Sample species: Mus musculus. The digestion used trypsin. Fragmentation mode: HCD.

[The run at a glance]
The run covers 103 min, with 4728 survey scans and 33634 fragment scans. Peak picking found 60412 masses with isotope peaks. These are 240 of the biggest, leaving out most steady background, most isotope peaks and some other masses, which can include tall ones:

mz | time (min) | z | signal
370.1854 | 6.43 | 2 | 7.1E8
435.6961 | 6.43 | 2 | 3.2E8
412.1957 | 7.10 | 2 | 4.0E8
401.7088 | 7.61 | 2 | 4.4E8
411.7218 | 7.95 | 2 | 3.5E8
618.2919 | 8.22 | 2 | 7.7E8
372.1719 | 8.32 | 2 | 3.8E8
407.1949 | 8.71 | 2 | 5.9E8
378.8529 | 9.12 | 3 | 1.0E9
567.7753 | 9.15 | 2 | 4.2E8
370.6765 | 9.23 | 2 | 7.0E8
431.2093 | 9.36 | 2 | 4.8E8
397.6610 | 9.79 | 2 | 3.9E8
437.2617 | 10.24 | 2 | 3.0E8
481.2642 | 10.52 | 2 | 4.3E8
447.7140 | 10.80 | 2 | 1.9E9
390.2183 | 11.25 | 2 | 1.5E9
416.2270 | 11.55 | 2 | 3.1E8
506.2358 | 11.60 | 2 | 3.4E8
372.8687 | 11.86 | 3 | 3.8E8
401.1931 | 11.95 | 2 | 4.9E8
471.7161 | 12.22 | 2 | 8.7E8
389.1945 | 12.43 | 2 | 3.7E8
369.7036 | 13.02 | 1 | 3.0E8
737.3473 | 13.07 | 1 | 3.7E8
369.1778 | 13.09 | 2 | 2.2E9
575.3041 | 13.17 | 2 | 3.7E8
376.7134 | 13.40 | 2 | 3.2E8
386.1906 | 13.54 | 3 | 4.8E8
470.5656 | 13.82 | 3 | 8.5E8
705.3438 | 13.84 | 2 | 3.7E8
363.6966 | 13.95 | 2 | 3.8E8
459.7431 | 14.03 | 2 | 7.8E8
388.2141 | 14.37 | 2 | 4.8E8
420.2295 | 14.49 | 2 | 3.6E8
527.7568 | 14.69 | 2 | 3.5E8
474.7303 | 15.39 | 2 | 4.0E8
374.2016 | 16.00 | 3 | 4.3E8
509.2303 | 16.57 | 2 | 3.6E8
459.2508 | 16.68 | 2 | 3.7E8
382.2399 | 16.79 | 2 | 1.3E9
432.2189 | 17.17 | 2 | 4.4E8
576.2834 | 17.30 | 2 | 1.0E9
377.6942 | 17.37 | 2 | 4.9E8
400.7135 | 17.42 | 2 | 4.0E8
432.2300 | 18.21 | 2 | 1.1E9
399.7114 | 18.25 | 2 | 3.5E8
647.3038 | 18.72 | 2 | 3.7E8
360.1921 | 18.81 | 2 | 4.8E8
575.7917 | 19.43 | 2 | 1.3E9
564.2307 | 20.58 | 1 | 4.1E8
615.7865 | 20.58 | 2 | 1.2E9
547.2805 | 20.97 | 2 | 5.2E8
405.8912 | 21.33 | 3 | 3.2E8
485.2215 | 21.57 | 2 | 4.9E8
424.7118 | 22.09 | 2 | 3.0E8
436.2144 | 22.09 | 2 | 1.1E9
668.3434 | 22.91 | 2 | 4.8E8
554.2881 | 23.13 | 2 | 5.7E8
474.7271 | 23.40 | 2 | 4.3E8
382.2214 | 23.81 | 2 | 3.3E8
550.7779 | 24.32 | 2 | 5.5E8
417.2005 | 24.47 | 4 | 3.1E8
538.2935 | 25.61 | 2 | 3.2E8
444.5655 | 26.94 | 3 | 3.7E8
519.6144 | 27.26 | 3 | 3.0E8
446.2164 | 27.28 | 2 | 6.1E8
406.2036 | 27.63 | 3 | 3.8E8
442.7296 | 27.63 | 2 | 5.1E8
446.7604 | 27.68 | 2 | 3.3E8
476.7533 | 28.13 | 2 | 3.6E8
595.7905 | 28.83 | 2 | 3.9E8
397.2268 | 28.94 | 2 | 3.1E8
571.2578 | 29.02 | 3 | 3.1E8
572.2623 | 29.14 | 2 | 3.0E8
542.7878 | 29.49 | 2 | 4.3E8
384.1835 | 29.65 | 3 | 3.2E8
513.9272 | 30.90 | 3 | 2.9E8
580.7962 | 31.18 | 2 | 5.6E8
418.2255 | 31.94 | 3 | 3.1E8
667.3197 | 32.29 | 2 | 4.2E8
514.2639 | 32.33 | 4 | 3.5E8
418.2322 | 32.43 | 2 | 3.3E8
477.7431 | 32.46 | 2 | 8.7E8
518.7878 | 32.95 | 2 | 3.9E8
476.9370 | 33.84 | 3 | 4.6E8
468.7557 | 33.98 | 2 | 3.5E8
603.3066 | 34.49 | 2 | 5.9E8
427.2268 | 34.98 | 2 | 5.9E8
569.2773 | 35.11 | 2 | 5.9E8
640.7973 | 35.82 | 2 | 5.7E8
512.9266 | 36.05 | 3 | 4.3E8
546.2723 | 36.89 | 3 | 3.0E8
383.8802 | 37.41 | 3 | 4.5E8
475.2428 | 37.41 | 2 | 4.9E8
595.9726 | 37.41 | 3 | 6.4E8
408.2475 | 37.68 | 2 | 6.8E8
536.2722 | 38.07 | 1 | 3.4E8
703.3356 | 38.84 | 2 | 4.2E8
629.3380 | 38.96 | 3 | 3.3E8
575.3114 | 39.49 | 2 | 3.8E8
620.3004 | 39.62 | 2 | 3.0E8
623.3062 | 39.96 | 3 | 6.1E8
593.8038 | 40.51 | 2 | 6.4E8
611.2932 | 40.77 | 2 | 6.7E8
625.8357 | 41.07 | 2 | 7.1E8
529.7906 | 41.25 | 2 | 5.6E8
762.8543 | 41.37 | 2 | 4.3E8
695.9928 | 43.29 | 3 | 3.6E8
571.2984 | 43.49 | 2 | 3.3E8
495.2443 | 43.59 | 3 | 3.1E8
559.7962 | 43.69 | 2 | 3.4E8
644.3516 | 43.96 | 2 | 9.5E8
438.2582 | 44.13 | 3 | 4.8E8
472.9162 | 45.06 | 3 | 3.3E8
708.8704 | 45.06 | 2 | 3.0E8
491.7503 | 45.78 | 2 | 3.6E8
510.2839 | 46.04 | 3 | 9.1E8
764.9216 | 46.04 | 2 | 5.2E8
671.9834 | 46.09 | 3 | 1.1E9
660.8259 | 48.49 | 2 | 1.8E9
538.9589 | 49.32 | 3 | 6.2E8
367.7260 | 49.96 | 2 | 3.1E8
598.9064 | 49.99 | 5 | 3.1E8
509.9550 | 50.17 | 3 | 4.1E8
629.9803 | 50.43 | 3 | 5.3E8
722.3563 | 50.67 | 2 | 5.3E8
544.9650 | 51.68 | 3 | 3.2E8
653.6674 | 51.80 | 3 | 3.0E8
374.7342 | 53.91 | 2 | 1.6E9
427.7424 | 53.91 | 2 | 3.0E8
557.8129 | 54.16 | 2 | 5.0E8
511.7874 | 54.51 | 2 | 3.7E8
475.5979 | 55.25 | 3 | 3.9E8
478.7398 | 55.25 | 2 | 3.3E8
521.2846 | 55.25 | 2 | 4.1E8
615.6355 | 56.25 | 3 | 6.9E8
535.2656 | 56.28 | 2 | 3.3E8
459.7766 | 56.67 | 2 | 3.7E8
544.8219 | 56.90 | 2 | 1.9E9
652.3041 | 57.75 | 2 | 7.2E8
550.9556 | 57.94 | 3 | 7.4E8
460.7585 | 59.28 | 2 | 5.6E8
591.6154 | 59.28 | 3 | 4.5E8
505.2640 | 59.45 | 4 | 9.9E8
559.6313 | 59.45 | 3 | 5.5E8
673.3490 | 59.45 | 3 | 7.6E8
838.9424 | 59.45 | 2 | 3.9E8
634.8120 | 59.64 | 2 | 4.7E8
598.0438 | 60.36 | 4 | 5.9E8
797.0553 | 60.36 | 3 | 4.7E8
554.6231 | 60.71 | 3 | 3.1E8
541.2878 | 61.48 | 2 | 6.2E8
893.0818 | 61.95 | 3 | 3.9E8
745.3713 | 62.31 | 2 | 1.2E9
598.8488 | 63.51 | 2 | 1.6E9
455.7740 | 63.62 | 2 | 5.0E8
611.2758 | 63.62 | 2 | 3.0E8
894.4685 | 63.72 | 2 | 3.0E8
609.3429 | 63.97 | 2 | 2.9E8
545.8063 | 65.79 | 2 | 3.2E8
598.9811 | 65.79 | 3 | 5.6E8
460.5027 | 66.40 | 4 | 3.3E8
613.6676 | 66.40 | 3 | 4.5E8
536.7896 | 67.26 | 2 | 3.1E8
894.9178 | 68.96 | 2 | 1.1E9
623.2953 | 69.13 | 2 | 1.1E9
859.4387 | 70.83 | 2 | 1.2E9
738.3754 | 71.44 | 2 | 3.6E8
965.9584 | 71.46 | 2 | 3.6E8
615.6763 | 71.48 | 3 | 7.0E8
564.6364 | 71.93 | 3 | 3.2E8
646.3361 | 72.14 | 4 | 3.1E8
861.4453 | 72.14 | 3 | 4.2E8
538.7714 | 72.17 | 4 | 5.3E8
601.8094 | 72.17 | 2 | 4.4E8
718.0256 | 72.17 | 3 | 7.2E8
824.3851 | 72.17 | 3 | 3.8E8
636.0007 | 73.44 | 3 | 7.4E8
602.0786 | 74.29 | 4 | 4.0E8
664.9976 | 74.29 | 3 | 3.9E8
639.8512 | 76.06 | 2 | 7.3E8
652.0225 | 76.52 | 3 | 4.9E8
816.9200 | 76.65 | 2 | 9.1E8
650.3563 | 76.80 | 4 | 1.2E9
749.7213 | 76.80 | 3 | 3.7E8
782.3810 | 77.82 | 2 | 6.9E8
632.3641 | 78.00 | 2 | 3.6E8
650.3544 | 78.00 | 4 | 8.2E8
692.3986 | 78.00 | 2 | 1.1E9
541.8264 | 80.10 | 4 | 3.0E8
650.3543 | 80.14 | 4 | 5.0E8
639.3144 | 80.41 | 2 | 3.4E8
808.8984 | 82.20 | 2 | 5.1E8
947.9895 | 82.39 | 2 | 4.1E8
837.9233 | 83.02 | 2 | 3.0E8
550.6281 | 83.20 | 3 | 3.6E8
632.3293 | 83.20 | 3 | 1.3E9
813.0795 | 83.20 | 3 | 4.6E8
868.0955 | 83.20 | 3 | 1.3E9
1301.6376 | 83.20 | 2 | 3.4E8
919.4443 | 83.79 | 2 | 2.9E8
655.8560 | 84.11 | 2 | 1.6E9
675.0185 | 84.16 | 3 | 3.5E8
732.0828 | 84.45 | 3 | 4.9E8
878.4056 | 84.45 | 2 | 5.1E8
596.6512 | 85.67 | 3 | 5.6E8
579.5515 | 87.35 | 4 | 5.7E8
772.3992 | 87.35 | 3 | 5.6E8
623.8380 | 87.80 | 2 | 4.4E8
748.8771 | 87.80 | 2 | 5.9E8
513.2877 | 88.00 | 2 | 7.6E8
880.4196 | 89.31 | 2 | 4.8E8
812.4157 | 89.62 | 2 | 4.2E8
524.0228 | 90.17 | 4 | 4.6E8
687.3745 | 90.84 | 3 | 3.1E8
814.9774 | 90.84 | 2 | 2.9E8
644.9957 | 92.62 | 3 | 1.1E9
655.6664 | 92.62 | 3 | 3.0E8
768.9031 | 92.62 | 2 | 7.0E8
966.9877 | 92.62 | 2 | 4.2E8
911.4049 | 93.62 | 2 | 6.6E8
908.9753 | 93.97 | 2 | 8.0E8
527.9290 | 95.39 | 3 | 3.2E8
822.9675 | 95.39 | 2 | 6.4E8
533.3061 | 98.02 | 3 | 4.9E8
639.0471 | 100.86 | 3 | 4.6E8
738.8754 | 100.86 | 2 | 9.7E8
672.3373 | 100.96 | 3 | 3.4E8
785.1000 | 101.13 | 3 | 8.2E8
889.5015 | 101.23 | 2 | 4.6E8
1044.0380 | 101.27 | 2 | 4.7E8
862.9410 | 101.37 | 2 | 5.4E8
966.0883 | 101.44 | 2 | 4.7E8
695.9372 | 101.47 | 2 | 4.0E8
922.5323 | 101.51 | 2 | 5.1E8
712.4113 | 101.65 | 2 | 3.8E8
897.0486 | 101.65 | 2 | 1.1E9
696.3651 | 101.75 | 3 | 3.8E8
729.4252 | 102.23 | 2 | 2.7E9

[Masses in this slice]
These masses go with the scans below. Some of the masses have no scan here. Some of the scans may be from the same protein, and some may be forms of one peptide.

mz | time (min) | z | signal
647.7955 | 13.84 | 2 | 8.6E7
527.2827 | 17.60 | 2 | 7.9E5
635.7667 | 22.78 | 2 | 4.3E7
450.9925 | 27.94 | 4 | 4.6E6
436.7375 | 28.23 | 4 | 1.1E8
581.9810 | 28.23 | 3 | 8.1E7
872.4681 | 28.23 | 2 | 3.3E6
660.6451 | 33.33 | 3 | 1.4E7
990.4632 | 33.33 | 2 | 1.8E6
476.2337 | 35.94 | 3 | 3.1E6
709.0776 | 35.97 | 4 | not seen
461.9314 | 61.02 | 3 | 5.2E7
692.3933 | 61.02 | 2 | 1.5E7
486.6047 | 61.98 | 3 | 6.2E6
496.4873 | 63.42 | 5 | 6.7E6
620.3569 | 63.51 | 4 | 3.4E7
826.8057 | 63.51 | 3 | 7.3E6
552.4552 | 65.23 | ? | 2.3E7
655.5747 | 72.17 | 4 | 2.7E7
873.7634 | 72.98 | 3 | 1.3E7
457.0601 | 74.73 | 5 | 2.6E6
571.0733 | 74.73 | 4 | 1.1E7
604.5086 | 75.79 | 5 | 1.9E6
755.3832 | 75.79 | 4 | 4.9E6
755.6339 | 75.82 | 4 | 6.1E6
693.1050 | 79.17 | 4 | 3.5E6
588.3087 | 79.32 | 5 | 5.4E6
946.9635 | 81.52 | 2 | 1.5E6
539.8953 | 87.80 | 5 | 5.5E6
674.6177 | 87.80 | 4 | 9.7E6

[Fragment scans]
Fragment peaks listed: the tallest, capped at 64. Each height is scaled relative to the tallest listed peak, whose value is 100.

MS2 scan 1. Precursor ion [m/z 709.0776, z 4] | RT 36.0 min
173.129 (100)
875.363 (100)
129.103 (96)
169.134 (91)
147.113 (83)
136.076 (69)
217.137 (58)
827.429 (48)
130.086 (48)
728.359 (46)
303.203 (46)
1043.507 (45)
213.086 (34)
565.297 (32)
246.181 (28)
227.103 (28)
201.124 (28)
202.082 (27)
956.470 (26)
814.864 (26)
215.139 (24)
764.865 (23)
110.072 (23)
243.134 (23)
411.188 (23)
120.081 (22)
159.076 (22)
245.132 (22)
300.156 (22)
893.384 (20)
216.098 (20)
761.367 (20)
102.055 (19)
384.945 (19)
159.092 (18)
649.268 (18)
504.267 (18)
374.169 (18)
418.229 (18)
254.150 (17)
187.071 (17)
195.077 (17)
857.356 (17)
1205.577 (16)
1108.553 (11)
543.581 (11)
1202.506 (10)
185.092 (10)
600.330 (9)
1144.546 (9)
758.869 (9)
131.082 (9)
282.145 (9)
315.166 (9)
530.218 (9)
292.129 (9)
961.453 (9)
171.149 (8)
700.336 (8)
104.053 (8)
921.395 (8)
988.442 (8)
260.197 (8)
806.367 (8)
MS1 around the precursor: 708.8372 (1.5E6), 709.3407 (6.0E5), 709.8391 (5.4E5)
Interpreted peaks:
y_1 +K 147.11
y_2 +V 246.18
y_4 +EE 504.27
y_7 +AAD 761.37
y_8 +C(cam) 921.40
y_11 +GSH 1202.51
y_15^2 814.86
y_15^3 543.58
b_2 +LM 245.13
b_5 +QAR 600.33
b_11 1205.58
y_1-18 129.10
y_1-17 130.09
a_2 217.14
immonium E 102.06
immonium M 104.05
immonium H 110.07
Sequences that fit:
- LMQARVMSSSNPDLTGSHC(cam)AADEEVK - 90%
Source protein: Dedicator of cytokinesis protein 8 (Dock8, Q8C147)
Probably mixed in: ASNTSEVYFDGVK, 2+, precursor 708.84. Ions: b_2 159.08, y_3 303.20, b_4 374.17, y_4 418.23, y_5 565.30, y_6 728.36, y_7 827.43, y_8 956.47, y_9 1043.51, y_10 1144.55

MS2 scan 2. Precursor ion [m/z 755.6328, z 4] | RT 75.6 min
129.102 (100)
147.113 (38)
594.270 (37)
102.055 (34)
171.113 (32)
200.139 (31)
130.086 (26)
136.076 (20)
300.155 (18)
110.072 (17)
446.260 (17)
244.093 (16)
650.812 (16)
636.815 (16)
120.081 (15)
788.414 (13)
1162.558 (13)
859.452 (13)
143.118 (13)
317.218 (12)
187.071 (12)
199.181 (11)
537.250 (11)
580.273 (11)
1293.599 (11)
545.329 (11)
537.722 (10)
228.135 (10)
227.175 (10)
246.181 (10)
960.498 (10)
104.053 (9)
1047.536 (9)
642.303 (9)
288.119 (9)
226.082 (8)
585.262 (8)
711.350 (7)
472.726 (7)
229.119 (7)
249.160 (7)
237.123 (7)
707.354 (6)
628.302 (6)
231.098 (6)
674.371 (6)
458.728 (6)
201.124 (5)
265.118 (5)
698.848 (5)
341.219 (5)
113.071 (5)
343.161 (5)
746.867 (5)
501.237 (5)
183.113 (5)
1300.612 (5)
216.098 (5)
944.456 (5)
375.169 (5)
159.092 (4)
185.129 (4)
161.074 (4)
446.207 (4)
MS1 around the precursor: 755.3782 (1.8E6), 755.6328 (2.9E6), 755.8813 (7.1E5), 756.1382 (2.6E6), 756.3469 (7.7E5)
Interpreted peaks:
y_1 +K 147.11
y_2 +V 246.18
y_3 +A 317.22
y_4 +E 446.26
y_5 +V 545.33
y_6 +E 674.37
y_7 +N 788.41
y_8 +A 859.45
y_9 +T 960.50
y_10 +S 1047.54
y_11 +D 1162.56
y_12 +M 1293.60
y_13^2 +K 711.35
y_14^2 +A 746.87
b_2 +LG 171.11
b_3 +E 300.16
b_8 944.46
b_8^2 472.73
b_9^2 +E 537.25
b_10^2 +N 594.27
b_11 +I 1300.61
b_11^2 650.81
b_12^2 +I 707.35
y_1-18 129.10
y_1-17 130.09
b_10-18^2 585.26
b_11-17^2 642.30
a_2 143.12
int IA 185.13
int GE 187.07
int II-28 199.18
int AK 200.14
int EV-28 201.12
int EN-28 216.10
int EN-18 226.08
int II 227.18
int NI 228.14
int EV 229.12
int ET 231.10
int TY-28 237.12
int EN 244.09
int TY 265.12
int GET 288.12
int NII 341.22
int NEV 343.16
int KMD 375.17
int AKMD 446.21
immonium E 102.06
immonium M 104.05
immonium H 110.07
immonium Y 136.08
Sequences that fit:
- LGETYKDHENIIIAKMDSTANEVEAVK at M+1 - 99%
Source protein: Protein disulfide-isomerase (P4hb, P09103)

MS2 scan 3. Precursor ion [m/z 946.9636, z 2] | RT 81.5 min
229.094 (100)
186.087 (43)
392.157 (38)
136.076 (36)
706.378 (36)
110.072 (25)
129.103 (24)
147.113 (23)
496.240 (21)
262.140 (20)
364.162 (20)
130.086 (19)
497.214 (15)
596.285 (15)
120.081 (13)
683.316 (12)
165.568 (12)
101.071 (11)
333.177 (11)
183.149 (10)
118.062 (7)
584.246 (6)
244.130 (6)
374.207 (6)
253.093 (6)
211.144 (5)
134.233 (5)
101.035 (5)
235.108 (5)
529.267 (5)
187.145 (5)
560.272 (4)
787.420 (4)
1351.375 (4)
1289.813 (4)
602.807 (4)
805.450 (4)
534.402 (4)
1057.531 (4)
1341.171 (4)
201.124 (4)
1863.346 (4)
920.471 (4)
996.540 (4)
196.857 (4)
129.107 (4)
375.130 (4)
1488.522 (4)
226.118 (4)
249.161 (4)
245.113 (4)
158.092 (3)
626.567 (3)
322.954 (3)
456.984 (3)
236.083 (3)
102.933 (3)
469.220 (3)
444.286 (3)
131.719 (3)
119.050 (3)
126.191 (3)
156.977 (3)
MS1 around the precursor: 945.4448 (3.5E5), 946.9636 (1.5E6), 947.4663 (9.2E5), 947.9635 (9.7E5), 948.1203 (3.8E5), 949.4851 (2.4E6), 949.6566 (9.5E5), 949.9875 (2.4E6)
Interpreted peaks:
y_1 +K 147.11
y_2 +D 262.14
y_3 +A 333.18
y_4 +Y 496.24
y_6 +PI 706.38
y_7 +V 805.45
y_8 +D 920.47
y_9 +H 1057.53
y_9^2 529.27
y_10^2 +F 602.81
b_1 +(carb)-G 101.04
b_2 +Q 229.09
b_3 +Y 392.16
y_1-18 129.10
y_1-17 130.09
y_2-18 244.13
y_2-17 245.11
b_3-17 375.13
a_3 364.16
int PI-28 183.15
int IS 201.12
int PI 211.14
int YA 235.11
int HD 253.09
int PIY 374.21
int SPFH 469.22
int PFHD 497.21
int PIYAD 560.27
int PFHDV 596.29
immonium Q 101.07
immonium H 110.07
immonium F 120.08
immonium Y 136.08
Sequences that fit:
- (carb)-GQYISPFHDVPIYADK - 90%
Source protein: Inorganic pyrophosphatase (Ppa1, Q9D819)

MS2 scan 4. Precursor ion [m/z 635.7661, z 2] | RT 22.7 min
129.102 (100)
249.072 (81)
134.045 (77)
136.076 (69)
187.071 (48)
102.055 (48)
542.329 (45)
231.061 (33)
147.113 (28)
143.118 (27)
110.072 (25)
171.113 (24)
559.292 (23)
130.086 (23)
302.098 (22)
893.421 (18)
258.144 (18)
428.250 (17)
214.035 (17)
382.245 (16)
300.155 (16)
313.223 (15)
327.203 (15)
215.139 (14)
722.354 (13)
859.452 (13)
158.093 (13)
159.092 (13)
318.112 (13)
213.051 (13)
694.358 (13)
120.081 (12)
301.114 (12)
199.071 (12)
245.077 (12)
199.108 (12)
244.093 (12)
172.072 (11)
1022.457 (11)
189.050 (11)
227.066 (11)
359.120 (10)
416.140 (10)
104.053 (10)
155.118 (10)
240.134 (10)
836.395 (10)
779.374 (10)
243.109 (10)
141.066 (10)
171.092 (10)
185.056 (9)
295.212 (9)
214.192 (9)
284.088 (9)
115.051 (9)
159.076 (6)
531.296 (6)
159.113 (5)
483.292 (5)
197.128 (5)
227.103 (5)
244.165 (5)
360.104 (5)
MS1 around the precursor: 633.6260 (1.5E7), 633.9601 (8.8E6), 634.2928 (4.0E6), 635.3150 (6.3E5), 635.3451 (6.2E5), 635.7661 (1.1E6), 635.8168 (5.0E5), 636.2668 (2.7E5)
Interpreted peaks:
y_1 +D 134.05
y_2 +D 249.07
b_3 +KLA 313.22
b_4 +D 428.25
b_5 +M 559.29
b_6 +Y 722.35
b_7 +G 779.37
b_8 +G 836.40
b_9 +G 893.42
b_10 +E 1022.46
y_2-18 231.06
y_3-18 360.10
b_3-18 295.21
a_2 214.19
a_5 531.30
a_6 694.36
int GGG 172.07
int GGE 244.09
int GED-18 284.09
int LAD 300.16
int GGGE 301.11
int GED 302.10
int ADM 318.11
int GGED 359.12
immonium E 102.06
immonium M 104.05
immonium Y 136.08
Sequences that fit:
- KLADMYGGGEDD - 99%
Source protein: Cadherin-1 (Cdh1, P09803) (or a close relative)

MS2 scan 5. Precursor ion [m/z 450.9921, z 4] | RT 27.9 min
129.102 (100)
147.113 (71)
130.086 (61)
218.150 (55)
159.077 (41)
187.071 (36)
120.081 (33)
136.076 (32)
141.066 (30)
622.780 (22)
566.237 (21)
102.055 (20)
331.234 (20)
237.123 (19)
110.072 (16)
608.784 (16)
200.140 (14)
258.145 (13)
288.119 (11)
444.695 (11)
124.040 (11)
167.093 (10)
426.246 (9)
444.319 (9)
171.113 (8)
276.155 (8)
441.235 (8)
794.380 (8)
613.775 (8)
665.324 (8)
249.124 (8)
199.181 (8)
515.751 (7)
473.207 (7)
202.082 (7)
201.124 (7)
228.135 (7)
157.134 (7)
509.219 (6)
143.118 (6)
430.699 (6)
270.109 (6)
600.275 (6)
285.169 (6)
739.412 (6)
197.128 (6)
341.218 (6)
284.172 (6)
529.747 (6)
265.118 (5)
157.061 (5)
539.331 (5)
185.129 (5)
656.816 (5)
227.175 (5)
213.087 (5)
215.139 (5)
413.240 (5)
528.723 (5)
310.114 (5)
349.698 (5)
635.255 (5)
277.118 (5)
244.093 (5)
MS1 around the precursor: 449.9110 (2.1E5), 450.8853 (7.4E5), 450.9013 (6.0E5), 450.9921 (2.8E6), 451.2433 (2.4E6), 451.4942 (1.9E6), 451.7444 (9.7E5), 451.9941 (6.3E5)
Interpreted peaks:
y_1 +K 147.11
y_2 +A 218.15
y_3 +I 331.23
y_4 +I 444.32
b_1 +(cam)-L 171.11
b_2 +G 228.14
b_10^2 622.78
y_1-18 129.10
y_1-17 130.09
y_2-17 201.12
b_10-18^2 613.78
a_1 143.12
a_2 200.14
int GET-18 270.11
int GET 288.12
int NII 341.22
immonium E 102.06
immonium H 110.07
immonium Y 136.08
Sequences that fit:
- (cam)-LGETYKDHENIIIAK - 65%
Source protein: Protein disulfide-isomerase (P4hb, P09103), if the peptide is right

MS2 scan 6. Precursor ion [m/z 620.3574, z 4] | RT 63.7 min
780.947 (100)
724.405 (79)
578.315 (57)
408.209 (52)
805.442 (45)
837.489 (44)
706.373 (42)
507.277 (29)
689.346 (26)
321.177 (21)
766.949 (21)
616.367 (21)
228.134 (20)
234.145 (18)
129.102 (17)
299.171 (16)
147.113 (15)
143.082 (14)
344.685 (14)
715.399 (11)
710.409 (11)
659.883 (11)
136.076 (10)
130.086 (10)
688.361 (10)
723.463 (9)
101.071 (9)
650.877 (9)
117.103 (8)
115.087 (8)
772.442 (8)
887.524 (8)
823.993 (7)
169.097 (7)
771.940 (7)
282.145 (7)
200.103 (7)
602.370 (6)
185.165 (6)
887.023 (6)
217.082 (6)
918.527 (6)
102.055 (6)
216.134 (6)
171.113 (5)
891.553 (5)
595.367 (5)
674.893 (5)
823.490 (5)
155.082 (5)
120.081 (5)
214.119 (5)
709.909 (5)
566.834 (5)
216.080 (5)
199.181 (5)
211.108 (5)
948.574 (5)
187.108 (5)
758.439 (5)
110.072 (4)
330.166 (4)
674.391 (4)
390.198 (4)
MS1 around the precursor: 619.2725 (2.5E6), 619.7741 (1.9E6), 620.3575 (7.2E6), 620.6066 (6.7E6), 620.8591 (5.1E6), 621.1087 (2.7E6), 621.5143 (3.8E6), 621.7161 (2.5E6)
Interpreted peaks:
y_1 +K 147.11
y_2 +S 234.15
y_3 +S 321.18
y_4 +S 408.21
y_5 +V 507.28
y_6 +A 578.32
y_7 +Q 706.37
y_8 +V 805.44
y_9 +I 918.53
b_2 +AA 143.08
b_3 +A 214.12
b_6 +PRK 595.37
b_7 +K 723.46
b_9 +PA 891.55
b_10 +G 948.57
b_12^2 +PS 566.83
b_13^2 +V 616.37
b_14^2 +S 659.88
b_15^2 +E 724.41
b_16^2 +L 780.95
b_17^2 +I 837.49
b_18^2 +V 887.02
y_1-18 129.10
y_1-17 130.09
y_2-18 216.13
y_4-18 390.20
y_7-18 688.36
y_7-17 689.35
y_7-18^2 344.69
b_14-18^2 650.88
b_15-18^2 715.40
b_16-18^2 771.94
a_2 115.09
int GP 155.08
int AP 169.10
int AV 171.11
int SV 187.11
int QA 200.10
int SE 217.08
int VQ 228.13
int VQA 299.17
int SEL 330.17
immonium Q 101.07
immonium E 102.06
b_16-18^2+i 772.44
b_18^2+i 887.52
Sequences that fit:
- AAAPRKKPAGPSVSELIVQAVSSSK - 99%
Source protein: Histone H1.1 (H1-1, P43275)

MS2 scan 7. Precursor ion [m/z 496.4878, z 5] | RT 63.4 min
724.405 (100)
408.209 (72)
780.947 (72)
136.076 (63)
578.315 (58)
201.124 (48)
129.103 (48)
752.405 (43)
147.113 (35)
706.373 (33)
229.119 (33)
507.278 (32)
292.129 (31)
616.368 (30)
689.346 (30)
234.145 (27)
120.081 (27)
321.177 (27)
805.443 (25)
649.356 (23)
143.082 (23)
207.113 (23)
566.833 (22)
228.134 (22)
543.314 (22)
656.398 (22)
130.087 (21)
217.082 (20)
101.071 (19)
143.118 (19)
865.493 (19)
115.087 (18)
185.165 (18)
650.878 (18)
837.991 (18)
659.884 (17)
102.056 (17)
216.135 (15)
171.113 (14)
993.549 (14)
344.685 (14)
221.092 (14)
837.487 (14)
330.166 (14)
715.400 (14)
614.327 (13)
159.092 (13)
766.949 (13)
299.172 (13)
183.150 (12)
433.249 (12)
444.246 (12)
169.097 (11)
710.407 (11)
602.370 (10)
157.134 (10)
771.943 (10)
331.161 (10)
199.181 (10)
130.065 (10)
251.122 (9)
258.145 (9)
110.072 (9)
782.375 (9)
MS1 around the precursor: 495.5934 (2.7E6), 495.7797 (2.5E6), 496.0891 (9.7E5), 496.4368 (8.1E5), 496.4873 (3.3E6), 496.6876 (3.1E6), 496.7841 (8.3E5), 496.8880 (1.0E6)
Same neutral mass as scan 6, in a different charge state and at about the same time. The peaks in common include that scan's y_1, y_2, y_3, y_4, y_5, y_6, y_7 and y_8.
Interpreted peaks:
y_1 +K 147.11
y_2 +S 234.15
y_3 +S 321.18
y_4 +S 408.21
y_5 +V 507.28
y_6 +A 578.32
y_7 +Q 706.37
y_8 +V 805.44
b_2 +AA 143.08
b_12^2 566.83
b_13^2 +V 616.37
b_14^2 +S 659.88
b_15^2 +E 724.41
b_16^2 +L 780.95
b_17^2 +I 837.49
y_1-18 129.10
y_1-17 130.09
y_2-18 216.14
y_7-17 689.35
y_7-18^2 344.69
b_14-18^2 650.88
b_15-18^2 715.40
b_16-18^2 771.94
a_2 115.09
int AV-28 143.12
int AP 169.10
int AV 171.11
int SE 217.08
int VQ 228.13
int AVS 258.15
int VQA 299.17
int SEL 330.17
immonium Q 101.07
immonium E 102.06
b_17^2+i 837.99
Sequences that fit:
- AAAPRKKPAGPSVSELIVQAVSSSK - 99%
Source protein: Histone H1.1 (H1-1, P43275)

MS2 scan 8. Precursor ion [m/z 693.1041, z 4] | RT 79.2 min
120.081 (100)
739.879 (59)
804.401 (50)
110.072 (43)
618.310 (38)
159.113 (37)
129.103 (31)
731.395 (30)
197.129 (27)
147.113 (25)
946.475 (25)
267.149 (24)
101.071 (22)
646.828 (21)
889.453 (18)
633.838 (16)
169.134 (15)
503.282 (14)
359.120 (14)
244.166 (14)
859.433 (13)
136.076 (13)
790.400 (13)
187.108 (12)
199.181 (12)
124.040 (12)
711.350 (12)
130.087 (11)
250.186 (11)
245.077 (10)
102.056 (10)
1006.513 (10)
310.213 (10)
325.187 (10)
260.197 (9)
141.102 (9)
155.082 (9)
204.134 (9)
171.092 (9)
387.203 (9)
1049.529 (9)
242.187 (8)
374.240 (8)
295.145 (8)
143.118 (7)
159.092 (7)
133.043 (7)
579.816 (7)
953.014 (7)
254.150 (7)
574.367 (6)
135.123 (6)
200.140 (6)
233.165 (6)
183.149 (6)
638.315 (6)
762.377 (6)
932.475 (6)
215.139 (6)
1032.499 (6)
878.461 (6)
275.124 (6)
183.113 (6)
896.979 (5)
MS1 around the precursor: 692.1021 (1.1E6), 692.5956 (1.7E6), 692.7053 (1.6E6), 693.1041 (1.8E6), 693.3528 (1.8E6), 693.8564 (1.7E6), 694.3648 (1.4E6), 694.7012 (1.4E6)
Interpreted peaks:
y_1 +K 147.11
y_2 +L 260.20
y_3 +N 374.24
y_4 +E 503.28
y_5 +D 618.31
y_7 +FI 878.46
y_9 +GN 1049.53
b_2 +SV 187.11
b_11^2 633.84
b_13^2 +PD 739.88
b_14^2 +E 804.40
b_16^2 +IG 889.45
b_17^2 +N 946.48
y_1-18 129.10
y_1-17 130.09
y_2-18 242.19
y_9-17 1032.50
a_2 159.11
int VP-28 169.13
int VP 197.13
int DE 245.08
int VPQ 325.19
int DEN 359.12
immonium Q 101.07
immonium E 102.06
immonium F 120.08
immonium Y 136.08
Sequences that fit:
- SVPQYRPRPANPDEIGNFIDENLK - 99%
Source protein: Cadherin-1 (Cdh1, P09803)

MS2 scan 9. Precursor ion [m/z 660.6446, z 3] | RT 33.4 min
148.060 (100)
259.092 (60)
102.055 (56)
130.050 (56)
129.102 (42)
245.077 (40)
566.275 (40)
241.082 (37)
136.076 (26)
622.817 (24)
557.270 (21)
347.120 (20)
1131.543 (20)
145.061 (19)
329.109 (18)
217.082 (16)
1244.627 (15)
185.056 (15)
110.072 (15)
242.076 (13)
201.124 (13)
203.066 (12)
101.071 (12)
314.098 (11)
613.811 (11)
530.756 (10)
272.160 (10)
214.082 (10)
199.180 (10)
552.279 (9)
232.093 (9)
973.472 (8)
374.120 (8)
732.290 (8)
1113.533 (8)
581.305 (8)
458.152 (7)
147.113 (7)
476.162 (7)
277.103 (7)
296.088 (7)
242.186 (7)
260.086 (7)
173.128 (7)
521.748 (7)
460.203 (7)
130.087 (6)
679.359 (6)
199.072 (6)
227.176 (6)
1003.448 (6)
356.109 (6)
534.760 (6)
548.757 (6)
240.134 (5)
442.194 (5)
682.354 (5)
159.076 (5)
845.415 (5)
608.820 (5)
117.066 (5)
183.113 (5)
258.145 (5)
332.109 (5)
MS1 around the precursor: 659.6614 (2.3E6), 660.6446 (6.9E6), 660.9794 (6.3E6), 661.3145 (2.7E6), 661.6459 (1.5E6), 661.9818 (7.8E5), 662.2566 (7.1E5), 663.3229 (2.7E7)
Interpreted peaks:
y_1 +E 148.06
y_2 +E 277.10
b_2 +LK 242.19
b_5 +SDH 581.31
b_6 +T 682.35
b_7 +Y 845.42
b_8 +Q 973.47
b_9^2 +S 530.76
b_10 +A 1131.54
b_10^2 566.28
b_11 +L 1244.63
b_11^2 622.82
b_12^2 +L 679.36
y_1-18 130.05
y_2-18 259.09
y_3-18 374.12
b_9-18^2 521.75
b_10-18 1113.53
b_10-18^2 557.27
b_11-18^2 613.81
int SG-28 117.07
int SG 145.06
int SA 159.08
int LS-28 173.13
int LS-18 183.11
int SD-18 185.06
int LL-28 199.18
int LS 201.12
int SD 203.07
int SGS-18 214.08
int DE-28 217.08
int LL 227.18
int SGS 232.09
int LSG-18 240.13
int GSD-18 242.08
int DE 245.08
int LSG 258.15
int GSD 260.09
int SAL 272.16
int SDE-18 314.10
int SDE 332.11
int SGSD 347.12
immonium Q 101.07
immonium E 102.06
immonium H 110.07
immonium Y 136.08
Sequences that fit:
- LKSDHTYQSALLSGSDEE - 99%
Source protein: Transmembrane protein 45B (Tmem45b, Q8VCZ2)

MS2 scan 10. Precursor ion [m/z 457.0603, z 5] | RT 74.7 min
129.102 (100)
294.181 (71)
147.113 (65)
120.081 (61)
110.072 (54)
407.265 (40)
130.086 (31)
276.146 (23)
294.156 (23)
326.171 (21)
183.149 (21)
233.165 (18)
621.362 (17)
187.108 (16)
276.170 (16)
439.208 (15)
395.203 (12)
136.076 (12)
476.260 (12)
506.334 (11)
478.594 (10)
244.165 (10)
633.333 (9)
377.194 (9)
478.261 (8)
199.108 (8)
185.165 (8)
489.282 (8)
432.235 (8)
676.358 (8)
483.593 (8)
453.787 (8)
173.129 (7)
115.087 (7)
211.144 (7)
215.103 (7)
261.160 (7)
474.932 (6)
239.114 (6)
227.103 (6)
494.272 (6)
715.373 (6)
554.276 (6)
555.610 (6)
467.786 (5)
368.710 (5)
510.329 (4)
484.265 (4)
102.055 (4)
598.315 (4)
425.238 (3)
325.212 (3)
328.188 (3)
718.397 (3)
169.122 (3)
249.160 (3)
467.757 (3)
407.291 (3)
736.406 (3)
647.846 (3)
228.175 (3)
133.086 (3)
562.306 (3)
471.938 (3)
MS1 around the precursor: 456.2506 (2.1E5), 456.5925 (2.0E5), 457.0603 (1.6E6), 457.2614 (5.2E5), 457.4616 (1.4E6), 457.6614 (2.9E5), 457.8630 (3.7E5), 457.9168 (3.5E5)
Interpreted peaks:
y_1 +K 147.11
y_2 +F 294.18
y_3 +I 407.27
y_4 +V 506.33
y_5 +D 621.36
b_3 +GVH 294.16
b_4 +T 395.20
b_5 +V 494.27
b_7 +KN 736.41
b_7^2 368.71
b_12^2 676.36
b_13^3 +V 484.27
y_1-17 130.09
y_2-18 276.17
b_3-18 276.15
b_4-18 377.19
b_5-18 476.26
b_7-18 718.40
a_2 129.10
int PL-28 183.15
int DV-28 187.11
int PE-28 199.11
int PL 211.14
int DV 215.10
int PE 227.10
int IF-28 233.17
int HT 239.11
int IF 261.16
int PLD 326.17
int LDV 328.19
int VPLD 425.24
int NFKV 489.28
int PENFKV 715.37
immonium E 102.06
immonium H 110.07
immonium F 120.08
Sequences that fit:
- GVHTVKNPENFKVPLDVIFK - 99%
Source protein: Lysosome-associated membrane glycoprotein 2 (Lamp2, P17047)

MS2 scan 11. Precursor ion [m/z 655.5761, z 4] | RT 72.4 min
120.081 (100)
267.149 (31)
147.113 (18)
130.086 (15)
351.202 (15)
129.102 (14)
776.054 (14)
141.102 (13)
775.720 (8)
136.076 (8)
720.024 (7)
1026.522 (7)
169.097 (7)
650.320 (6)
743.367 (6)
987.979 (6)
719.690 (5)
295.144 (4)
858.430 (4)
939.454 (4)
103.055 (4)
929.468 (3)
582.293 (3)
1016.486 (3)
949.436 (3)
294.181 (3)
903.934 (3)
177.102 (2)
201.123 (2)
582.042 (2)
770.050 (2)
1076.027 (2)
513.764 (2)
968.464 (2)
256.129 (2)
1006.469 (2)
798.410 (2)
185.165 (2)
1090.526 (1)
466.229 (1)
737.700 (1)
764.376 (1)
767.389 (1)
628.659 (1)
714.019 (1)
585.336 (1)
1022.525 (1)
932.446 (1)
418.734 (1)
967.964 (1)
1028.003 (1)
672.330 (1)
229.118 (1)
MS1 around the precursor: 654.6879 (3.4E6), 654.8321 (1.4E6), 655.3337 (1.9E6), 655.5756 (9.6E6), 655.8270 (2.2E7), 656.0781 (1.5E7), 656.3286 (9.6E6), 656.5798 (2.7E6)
Interpreted peaks:
y_1 +K 147.11
y_2 +F 294.18
y_3 +G 351.20
y_4 +D 466.23
y_7^2 +RTL 418.73
y_9 +GE 1022.53
y_11^2 +YN 650.32
y_13^2 +ID 764.38
y_16^3 +RTV 628.66
y_19^3 +SAD 719.69
y_20^3 +A 743.37
y_21^3 +P 775.72
y_21^4 582.04
b_2 +FF 295.14
y_1-18 129.10
y_1-17 130.09
a_2 267.15
int PA-28 141.10
int PA 169.10
int TV 201.12
int ID 229.12
int PAS 256.13
immonium F 120.08
immonium Y 136.08
y_21^4+i 582.29
y_19^3+i 720.02
y_21^3+i 776.05
Sequences that fit:
- FFPASADRTVIDYNGERTLDGFK - 99%
Source protein: Protein disulfide-isomerase (P4hb, P09103)

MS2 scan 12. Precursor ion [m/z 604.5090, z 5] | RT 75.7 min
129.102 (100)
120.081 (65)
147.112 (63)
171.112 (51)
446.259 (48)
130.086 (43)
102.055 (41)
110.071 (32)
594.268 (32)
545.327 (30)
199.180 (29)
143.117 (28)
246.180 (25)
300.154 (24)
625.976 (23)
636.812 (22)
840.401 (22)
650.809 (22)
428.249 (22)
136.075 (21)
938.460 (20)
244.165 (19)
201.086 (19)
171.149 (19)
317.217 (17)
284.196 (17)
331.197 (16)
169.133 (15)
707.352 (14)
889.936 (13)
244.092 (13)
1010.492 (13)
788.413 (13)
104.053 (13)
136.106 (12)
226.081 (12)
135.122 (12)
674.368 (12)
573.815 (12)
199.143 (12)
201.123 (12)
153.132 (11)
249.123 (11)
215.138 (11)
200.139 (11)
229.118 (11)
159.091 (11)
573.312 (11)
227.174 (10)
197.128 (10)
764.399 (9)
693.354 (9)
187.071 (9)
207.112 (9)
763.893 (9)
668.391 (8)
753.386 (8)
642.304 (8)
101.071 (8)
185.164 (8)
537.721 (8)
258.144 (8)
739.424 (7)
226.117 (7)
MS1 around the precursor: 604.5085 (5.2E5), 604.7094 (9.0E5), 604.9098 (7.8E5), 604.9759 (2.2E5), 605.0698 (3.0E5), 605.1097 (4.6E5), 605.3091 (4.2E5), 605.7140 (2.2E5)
Interpreted peaks:
y_1 +K 147.11
y_2 +V 246.18
y_3 +A 317.22
y_4 +E 446.26
y_5 +V 545.33
y_6 +E 674.37
y_7 +N 788.41
b_2 +LG 171.11
b_3 +E 300.15
b_10^2 594.27
b_11^2 +I 650.81
b_12^2 +I 707.35
b_13^2 +I 763.89
y_1-18 129.10
y_1-17 130.09
y_4-18 428.25
a_2 143.12
int GE 187.07
int II-28 199.18
int AK 200.14
int EA 201.09
int EV-28 201.12
int EN-18 226.08
int II 227.17
int EV 229.12
int EN 244.09
immonium E 102.06
immonium M 104.05
immonium H 110.07
immonium Y 136.08
b_13^2+i 764.40
Sequences that fit:
- LGETYKDHENIIIAKMDSTANEVEAVK - 99%
Source protein: Protein disulfide-isomerase (P4hb, P09103)

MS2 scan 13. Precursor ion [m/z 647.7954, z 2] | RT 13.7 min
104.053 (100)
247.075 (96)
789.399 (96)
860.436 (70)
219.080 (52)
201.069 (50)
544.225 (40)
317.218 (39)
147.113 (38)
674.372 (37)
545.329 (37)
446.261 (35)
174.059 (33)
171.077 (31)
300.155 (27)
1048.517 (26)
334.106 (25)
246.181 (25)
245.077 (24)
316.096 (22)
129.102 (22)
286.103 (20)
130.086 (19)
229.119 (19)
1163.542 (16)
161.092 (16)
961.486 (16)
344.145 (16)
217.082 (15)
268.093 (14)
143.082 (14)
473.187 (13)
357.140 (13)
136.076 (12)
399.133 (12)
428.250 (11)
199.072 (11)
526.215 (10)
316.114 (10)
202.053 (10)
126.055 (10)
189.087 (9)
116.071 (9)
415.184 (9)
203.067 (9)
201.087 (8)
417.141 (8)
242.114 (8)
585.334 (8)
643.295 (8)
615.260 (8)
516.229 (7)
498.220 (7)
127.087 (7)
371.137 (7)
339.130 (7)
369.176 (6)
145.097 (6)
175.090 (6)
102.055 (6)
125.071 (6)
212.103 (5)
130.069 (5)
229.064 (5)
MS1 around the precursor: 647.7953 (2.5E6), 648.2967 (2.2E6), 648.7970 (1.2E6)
Against scan 12, the neutral mass is about 1723.93 Da lighter. The peaks in common include that scan's y_1, y_2, y_3, y_4, y_5 and y_6.
Interpreted peaks:
y_1 +K 147.11
y_2 +V 246.18
y_3 +A 317.22
y_4 +E 446.26
y_5 +V 545.33
y_6 +E 674.37
y_7 +N(deam) 789.40
y_8 +A 860.44
y_9 +T 961.49
y_10 +S 1048.52
y_11 +D 1163.54
b_2 +MD 247.08
b_3 +S 334.11
y_1-18 129.10
y_1-17 130.09
y_4-18 428.25
b_2-18 229.06
b_3-18 316.10
b_4-18 417.14
a_2 219.08
int ST-28 161.09
int ST-18 171.08
int ST 189.09
int EA 201.09
int DS 203.07
int N(deam)E-28 217.08
int EV 229.12
int N(deam)E 245.08
int VEA 300.16
int AN(deam)E 316.11
int N(deam)EV 344.15
int AN(deam)EV 415.18
int N(deam)EVE 473.19
immonium E 102.06
immonium M 104.05
Sequences that fit:
- MDSTAN(deam)EVEAVK - 99%
Source protein: Protein disulfide-isomerase (P4hb, P09103)

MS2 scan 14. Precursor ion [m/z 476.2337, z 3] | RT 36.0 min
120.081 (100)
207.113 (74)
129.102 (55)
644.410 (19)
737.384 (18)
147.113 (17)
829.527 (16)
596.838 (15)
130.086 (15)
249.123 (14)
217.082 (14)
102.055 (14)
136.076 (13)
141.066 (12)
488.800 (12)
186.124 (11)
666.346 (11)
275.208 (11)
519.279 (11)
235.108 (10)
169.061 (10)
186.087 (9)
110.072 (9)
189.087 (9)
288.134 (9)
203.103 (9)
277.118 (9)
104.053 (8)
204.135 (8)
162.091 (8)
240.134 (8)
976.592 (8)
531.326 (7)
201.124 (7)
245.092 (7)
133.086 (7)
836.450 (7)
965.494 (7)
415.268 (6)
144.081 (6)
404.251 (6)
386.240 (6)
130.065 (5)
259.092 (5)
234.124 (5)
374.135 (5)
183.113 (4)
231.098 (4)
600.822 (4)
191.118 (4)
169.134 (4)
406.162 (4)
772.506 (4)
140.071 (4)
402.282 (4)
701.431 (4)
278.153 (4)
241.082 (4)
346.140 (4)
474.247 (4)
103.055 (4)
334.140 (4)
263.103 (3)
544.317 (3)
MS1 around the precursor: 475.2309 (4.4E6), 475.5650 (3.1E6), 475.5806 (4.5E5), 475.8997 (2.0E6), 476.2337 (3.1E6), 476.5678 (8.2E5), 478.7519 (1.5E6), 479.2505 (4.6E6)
Interpreted peaks:
y_1 +K 147.11
y_2 +K 275.21
y_3 +E 404.25
y_4 +D 519.28
y_5 +F 666.35
y_6 +A 737.38
y_7 +V 836.45
y_8 +E 965.49
b_2 +AN 186.09
y_1-18 129.10
y_1-17 130.09
y_3-18 386.24
y_8-18^2 474.25
b_2-17 169.06
int AFD 334.14
int FEE 406.16
immonium E 102.06
immonium F 120.08
Sequences that fit:
- ANFEEVAFDEKK - 99%
Source protein: Protein disulfide-isomerase (P4hb, P09103)

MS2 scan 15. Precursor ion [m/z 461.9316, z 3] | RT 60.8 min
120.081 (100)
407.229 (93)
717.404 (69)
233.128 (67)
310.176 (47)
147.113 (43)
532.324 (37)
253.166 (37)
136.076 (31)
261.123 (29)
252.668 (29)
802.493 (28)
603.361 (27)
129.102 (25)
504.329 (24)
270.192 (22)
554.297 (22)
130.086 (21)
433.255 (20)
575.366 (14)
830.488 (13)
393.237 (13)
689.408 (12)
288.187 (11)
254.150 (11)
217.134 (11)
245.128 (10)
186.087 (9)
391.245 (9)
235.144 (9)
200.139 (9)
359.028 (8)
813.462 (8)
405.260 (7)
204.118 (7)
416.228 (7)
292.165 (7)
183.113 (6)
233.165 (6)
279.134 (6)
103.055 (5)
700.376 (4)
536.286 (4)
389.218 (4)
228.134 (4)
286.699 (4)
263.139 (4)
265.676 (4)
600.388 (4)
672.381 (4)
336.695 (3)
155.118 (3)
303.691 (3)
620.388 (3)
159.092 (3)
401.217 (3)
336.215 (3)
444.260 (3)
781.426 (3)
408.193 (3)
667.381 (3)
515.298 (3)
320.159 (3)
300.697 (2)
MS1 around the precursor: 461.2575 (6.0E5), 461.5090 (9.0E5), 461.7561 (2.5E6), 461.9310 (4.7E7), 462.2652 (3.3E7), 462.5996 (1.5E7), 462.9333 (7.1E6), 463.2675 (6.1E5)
Interpreted peaks:
y_1 +K 147.11
y_2 +Y 310.18
y_3 +P 407.23
y_3^2 204.12
y_4 +F 554.30
y_5 +L 667.38
y_6 +N 781.43
b_2 +LR 270.19
b_3 +Y 433.26
b_3^2 217.13
b_4 +V 532.32
b_5 +A 603.36
b_6 +N 717.40
b_7 +L 830.49
y_1-18 129.10
y_1-17 130.09
y_2-18 292.17
y_3-18 389.22
y_4-18 536.29
b_2-17 253.17
b_3-17 416.23
b_4-17 515.30
b_6-17 700.38
b_7-17 813.46
a_3 405.26
a_4 504.33
a_5 575.37
a_6 689.41
a_7 802.49
int AN 186.09
int NL-28 200.14
int NL 228.13
int PY-28 233.13
int YV-28 235.14
int FP 245.13
int PY 261.12
int YV 263.14
int FPY 408.19
immonium F 120.08
immonium Y 136.08
Sequences that fit:
- LRYVANLFPYK - 99%
Source protein: Inorganic pyrophosphatase (Ppa1, Q9D819)

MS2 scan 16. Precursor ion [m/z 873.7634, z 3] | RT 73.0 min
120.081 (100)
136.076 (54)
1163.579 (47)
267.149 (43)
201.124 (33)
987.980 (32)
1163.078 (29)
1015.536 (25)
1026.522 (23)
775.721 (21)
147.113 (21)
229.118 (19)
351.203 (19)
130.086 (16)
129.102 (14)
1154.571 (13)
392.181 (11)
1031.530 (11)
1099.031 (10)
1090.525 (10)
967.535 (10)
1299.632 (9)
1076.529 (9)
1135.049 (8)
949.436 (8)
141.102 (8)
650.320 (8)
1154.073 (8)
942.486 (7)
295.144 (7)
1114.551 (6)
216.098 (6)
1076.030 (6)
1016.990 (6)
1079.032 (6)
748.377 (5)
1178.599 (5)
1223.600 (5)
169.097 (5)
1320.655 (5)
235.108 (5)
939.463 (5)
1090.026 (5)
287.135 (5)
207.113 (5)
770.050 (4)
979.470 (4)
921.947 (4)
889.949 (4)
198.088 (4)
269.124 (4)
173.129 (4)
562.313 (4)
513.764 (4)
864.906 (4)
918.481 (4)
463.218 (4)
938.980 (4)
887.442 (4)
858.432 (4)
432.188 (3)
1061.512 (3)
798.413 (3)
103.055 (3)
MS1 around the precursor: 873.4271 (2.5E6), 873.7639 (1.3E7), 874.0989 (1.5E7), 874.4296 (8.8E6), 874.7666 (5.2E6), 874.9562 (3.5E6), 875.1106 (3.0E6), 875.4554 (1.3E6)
Same neutral mass as scan 11, in a different charge state. Shared peaks include scan 11's b_2, y_1, y_3, y_11^2 and y_21^3.
Interpreted peaks:
y_1 +K 147.11
y_3 +GF 351.20
y_11 1299.63
y_11^2 650.32
y_16^2 942.49
y_19^2 +SAD 1079.03
y_20^2 +A 1114.55
y_21^2 +P 1163.08
y_21^3 775.72
b_2 +FF 295.14
b_12 1320.66
b_20^2 1135.05
y_1-18 129.10
y_1-17 130.09
y_21-18^2 1154.07
a_2 267.15
int PA-28 141.10
int PA 169.10
int TV-28 173.13
int TV 201.12
immonium F 120.08
immonium Y 136.08
y_21-18^2+i 1154.57
y_21^2+i 1163.58
Sequences that fit:
- FFPASADRTVIDYNGERTLDGFK - 90%
Source protein: Protein disulfide-isomerase (P4hb, P09103)
Probably mixed in: DLYANTVLSGGTTM(ox)YPGIADRMQK, 3+, precursor 873.43. Ions: b_2 229.12, b_3 392.18, b_4 463.22, y_4 562.31, y_6 748.38, y_8 918.48, y_9 1015.54, y_10 1178.60

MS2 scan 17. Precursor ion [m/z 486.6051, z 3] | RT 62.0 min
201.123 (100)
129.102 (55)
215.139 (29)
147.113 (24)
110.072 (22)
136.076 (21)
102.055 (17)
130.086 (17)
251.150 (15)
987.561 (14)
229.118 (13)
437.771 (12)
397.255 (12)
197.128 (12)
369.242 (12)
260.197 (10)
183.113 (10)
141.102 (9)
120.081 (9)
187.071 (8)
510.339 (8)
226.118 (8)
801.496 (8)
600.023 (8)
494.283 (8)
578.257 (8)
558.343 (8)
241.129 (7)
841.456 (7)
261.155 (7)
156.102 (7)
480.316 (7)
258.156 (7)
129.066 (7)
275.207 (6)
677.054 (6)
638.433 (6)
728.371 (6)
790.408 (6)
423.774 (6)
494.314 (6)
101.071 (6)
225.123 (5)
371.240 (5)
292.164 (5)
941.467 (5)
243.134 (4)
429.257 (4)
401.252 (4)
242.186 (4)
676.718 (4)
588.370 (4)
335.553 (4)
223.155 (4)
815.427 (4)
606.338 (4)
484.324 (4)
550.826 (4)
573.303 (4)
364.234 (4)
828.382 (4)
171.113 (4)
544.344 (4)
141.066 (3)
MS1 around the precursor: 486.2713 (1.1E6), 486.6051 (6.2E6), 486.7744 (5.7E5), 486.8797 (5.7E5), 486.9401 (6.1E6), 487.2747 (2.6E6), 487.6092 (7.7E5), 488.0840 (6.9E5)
Interpreted peaks:
y_1 +K 147.11
y_2 +L 260.20
y_3 +H 397.26
y_4 +I 510.34
y_5 +K 638.43
y_6 +Y 801.50
y_6^2 401.25
y_8 +GE 987.56
y_8^2 494.28
y_9^2 +I 550.83
b_2 +DL 229.12
y_1-18 129.10
y_1-17 130.09
y_2-18 242.19
y_10-18^2 606.34
a_2 201.12
int IG 171.11
int GE 187.07
int LE-28 215.14
int IH-28 223.16
int LE-18 225.12
int LE 243.13
int IH 251.15
int YK 292.16
int IHL 364.23
immonium E 102.06
immonium H 110.07
immonium Y 136.08
Sequences that fit:
- DLEIGEYKIHLK - 99%
Source protein: Cadherin-1 (Cdh1, P09803)

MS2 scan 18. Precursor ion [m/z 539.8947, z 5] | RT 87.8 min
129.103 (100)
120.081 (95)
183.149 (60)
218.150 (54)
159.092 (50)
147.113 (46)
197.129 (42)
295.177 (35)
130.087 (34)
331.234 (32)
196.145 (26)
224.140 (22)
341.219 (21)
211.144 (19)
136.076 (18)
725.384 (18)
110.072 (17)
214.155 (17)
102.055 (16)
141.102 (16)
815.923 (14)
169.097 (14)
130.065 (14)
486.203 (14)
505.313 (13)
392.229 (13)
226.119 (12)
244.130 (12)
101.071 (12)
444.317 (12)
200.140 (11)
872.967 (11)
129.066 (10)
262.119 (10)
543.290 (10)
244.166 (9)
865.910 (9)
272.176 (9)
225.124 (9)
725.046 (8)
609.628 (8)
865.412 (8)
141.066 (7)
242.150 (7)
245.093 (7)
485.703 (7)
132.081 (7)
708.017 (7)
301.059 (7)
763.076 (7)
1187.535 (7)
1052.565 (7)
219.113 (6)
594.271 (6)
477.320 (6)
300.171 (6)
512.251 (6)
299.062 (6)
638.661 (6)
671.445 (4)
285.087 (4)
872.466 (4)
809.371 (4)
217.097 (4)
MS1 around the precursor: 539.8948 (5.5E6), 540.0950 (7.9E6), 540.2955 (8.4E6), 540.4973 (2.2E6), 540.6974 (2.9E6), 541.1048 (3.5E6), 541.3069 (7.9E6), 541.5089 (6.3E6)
Interpreted peaks:
y_1 +K 147.11
y_2 +A 218.15
y_3 +I 331.23
y_4 +I 444.32
y_6 +NI 671.45
y_9 +DHE 1052.57
y_14^2 815.92
y_15^2 +L 872.47
y_18^3 +WDK 725.05
b_2 +QL 242.15
y_1-18 129.10
y_1-17 130.09
y_2-18 200.14
b_2-18 224.14
b_2-17 225.12
b_3-18 295.18
b_4-18 392.23
b_5-18 505.31
a_1 101.07
a_2 214.16
int NII 341.22
int PIWD 512.25
int IWDK 543.29
immonium E 102.06
immonium H 110.07
immonium Y 136.08
immonium W 159.09
y_18^3+i 725.38
Sequences that fit:
- QLAPIWDKLGETYKDHENIIIAK - 90%
Source protein: Protein disulfide-isomerase (P4hb, P09103)

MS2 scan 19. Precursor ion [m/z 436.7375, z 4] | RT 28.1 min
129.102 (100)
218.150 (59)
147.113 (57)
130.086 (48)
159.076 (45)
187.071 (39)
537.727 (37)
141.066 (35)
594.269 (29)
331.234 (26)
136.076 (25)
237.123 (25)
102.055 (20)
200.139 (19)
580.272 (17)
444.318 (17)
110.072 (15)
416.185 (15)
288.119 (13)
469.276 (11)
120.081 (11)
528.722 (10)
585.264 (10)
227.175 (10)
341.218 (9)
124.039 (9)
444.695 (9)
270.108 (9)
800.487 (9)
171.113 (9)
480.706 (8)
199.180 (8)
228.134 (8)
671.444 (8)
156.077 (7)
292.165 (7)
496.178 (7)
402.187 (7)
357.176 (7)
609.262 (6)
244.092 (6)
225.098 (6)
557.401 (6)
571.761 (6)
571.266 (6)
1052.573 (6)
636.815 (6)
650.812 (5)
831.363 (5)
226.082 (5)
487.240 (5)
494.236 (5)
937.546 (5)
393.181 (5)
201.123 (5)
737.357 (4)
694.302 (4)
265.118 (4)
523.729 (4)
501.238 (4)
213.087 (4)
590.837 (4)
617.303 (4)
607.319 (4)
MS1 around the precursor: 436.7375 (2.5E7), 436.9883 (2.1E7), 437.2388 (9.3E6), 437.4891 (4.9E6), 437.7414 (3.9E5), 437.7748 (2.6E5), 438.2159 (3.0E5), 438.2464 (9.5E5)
Against scan 18, this peptide measures about 951.52 Da lighter. Shared peaks include scan 18's y_1, y_2, y_3, y_4, y_6 and y_9.
Interpreted peaks:
y_1 +K 147.11
y_2 +A 218.15
y_3 +I 331.23
y_4 +I 444.32
y_5 +I 557.40
y_6 +N 671.44
y_7 +E 800.49
y_8 +H 937.55
y_8^2 469.28
y_9 +D 1052.57
y_10^2 +K 590.84
b_2 +LG 171.11
b_10^2 594.27
b_11^2 +I 650.81
y_1-18 129.10
y_1-17 130.09
y_2-18 200.14
y_2-17 201.12
b_10-18^2 585.26
int GET-18 270.11
int GET 288.12
int NII 341.22
int ENI 357.18
int HENI 494.24
int DHEN 496.18
immonium E 102.06
immonium H 110.07
immonium Y 136.08
Sequences that fit:
- LGETYKDHENIIIAK - 99%
Source protein: Protein disulfide-isomerase (P4hb, P09103)

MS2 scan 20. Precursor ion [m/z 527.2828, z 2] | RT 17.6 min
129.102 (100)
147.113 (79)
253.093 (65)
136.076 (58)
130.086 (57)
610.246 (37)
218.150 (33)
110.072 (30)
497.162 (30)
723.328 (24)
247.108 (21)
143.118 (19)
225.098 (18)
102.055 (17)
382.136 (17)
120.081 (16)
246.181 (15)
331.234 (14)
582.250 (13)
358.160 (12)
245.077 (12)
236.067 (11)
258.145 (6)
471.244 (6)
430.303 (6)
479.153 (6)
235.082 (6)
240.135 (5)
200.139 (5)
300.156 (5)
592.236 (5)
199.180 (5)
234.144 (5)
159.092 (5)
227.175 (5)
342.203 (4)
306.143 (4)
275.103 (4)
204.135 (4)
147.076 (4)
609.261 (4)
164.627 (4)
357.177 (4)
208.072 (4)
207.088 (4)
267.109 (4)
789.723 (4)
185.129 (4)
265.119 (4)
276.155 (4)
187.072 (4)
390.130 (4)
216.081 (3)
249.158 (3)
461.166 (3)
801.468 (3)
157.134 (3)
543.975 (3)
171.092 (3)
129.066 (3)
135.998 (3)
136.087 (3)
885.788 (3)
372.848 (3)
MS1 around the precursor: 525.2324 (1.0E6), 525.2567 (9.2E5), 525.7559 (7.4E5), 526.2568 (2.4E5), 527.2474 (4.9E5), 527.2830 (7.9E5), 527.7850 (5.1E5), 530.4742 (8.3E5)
Against scan 19, the neutral mass is about 690.37 Da lighter. Recurring here: scan 19's y_1, y_2 and y_3.
Interpreted peaks:
y_1 +K 147.11
y_2 +A 218.15
y_3 +I 331.23
y_7 801.47
b_2 +DH 253.09
b_3 +E 382.14
b_4 +N(deam) 497.16
b_5 +I 610.25
b_6 +I 723.33
y_1-18 129.10
y_1-17 130.09
y_2-18 200.14
b_2-18 235.08
b_4-18 479.15
b_5-18 592.24
a_2 225.10
a_5 582.25
int IA-28 157.13
int IA 185.13
int II-28 199.18
int II 227.18
int EN(deam) 245.08
int HE 267.11
int N(deam)II 342.20
int EN(deam)I 358.16
int EN(deam)II 471.24
immonium E 102.06
immonium H 110.07
Sequences that fit:
- DHEN(deam)IIIAK - 99%
Source protein: Protein disulfide-isomerase (P4hb, P09103)

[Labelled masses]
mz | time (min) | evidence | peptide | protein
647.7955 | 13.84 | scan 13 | MDSTAN(deam)EVEAVK | P4hb
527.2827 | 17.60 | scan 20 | DHEN(deam)IIIAK | P4hb
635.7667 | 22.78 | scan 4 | KLADMYGGGEDD | Cdh1 (or a close relative)
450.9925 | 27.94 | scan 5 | (cam)-LGETYKDHENIIIAK (uncertain) | P4hb, if the peptide is right
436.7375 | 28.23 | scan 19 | LGETYKDHENIIIAK | P4hb
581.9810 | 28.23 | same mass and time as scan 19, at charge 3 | LGETYKDHENIIIAK | P4hb
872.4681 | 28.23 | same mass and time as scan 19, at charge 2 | LGETYKDHENIIIAK | P4hb
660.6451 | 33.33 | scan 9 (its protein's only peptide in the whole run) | LKSDHTYQSALLSGSDEE | Tmem45b (rests on one peptide)
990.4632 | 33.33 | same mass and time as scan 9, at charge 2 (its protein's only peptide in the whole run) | LKSDHTYQSALLSGSDEE | Tmem45b (rests on one peptide)
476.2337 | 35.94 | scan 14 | ANFEEVAFDEKK | P4hb
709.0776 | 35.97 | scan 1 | LMQARVMSSSNPDLTGSHC(cam)AADEEVK | Dock8
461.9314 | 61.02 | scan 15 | LRYVANLFPYK | Ppa1
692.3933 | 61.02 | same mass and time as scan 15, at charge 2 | LRYVANLFPYK | Ppa1
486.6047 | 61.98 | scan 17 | DLEIGEYKIHLK | Cdh1
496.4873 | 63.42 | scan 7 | AAAPRKKPAGPSVSELIVQAVSSSK | H1-1
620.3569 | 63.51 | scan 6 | AAAPRKKPAGPSVSELIVQAVSSSK | H1-1
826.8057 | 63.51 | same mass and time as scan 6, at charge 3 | AAAPRKKPAGPSVSELIVQAVSSSK | H1-1
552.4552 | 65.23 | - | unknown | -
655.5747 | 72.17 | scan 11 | FFPASADRTVIDYNGERTLDGFK | P4hb
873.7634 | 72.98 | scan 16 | FFPASADRTVIDYNGERTLDGFK | P4hb
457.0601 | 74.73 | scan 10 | GVHTVKNPENFKVPLDVIFK | Lamp2
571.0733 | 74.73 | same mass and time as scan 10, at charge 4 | GVHTVKNPENFKVPLDVIFK | Lamp2
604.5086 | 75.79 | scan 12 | LGETYKDHENIIIAKMDSTANEVEAVK | P4hb
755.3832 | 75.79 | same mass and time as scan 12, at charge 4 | LGETYKDHENIIIAKMDSTANEVEAVK | P4hb
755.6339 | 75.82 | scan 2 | LGETYKDHENIIIAKMDSTANEVEAVK at M+1 | P4hb
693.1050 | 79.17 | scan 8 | SVPQYRPRPANPDEIGNFIDENLK | Cdh1
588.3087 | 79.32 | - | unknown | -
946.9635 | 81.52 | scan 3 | (carb)-GQYISPFHDVPIYADK | Ppa1
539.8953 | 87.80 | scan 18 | QLAPIWDKLGETYKDHENIIIAK | P4hb
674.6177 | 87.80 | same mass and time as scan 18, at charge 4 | QLAPIWDKLGETYKDHENIIIAK | P4hb

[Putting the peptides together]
- Scans 2, 11, 12, 13, 14, 16, 18, 19 and 20: 7 peptides of Protein disulfide-isomerase (P4hb, P09103). These scans cover residues 377-388, 404-438 and 447-469 of its 509 residues. Scan 5 may belong here too.
- Scans 3 and 15: 2 peptides of Inorganic pyrophosphatase (Ppa1, Q9D819). These scans cover residues 26-41 and 78-88 of its 289 residues.
- Scans 4, 8 and 17: 3 peptides of Cadherin-1 (Cdh1, P09803). These scans cover residues 659-670, 795-818 and 873-884 of its 884 residues. 1 of the peptides could also come from a close relative.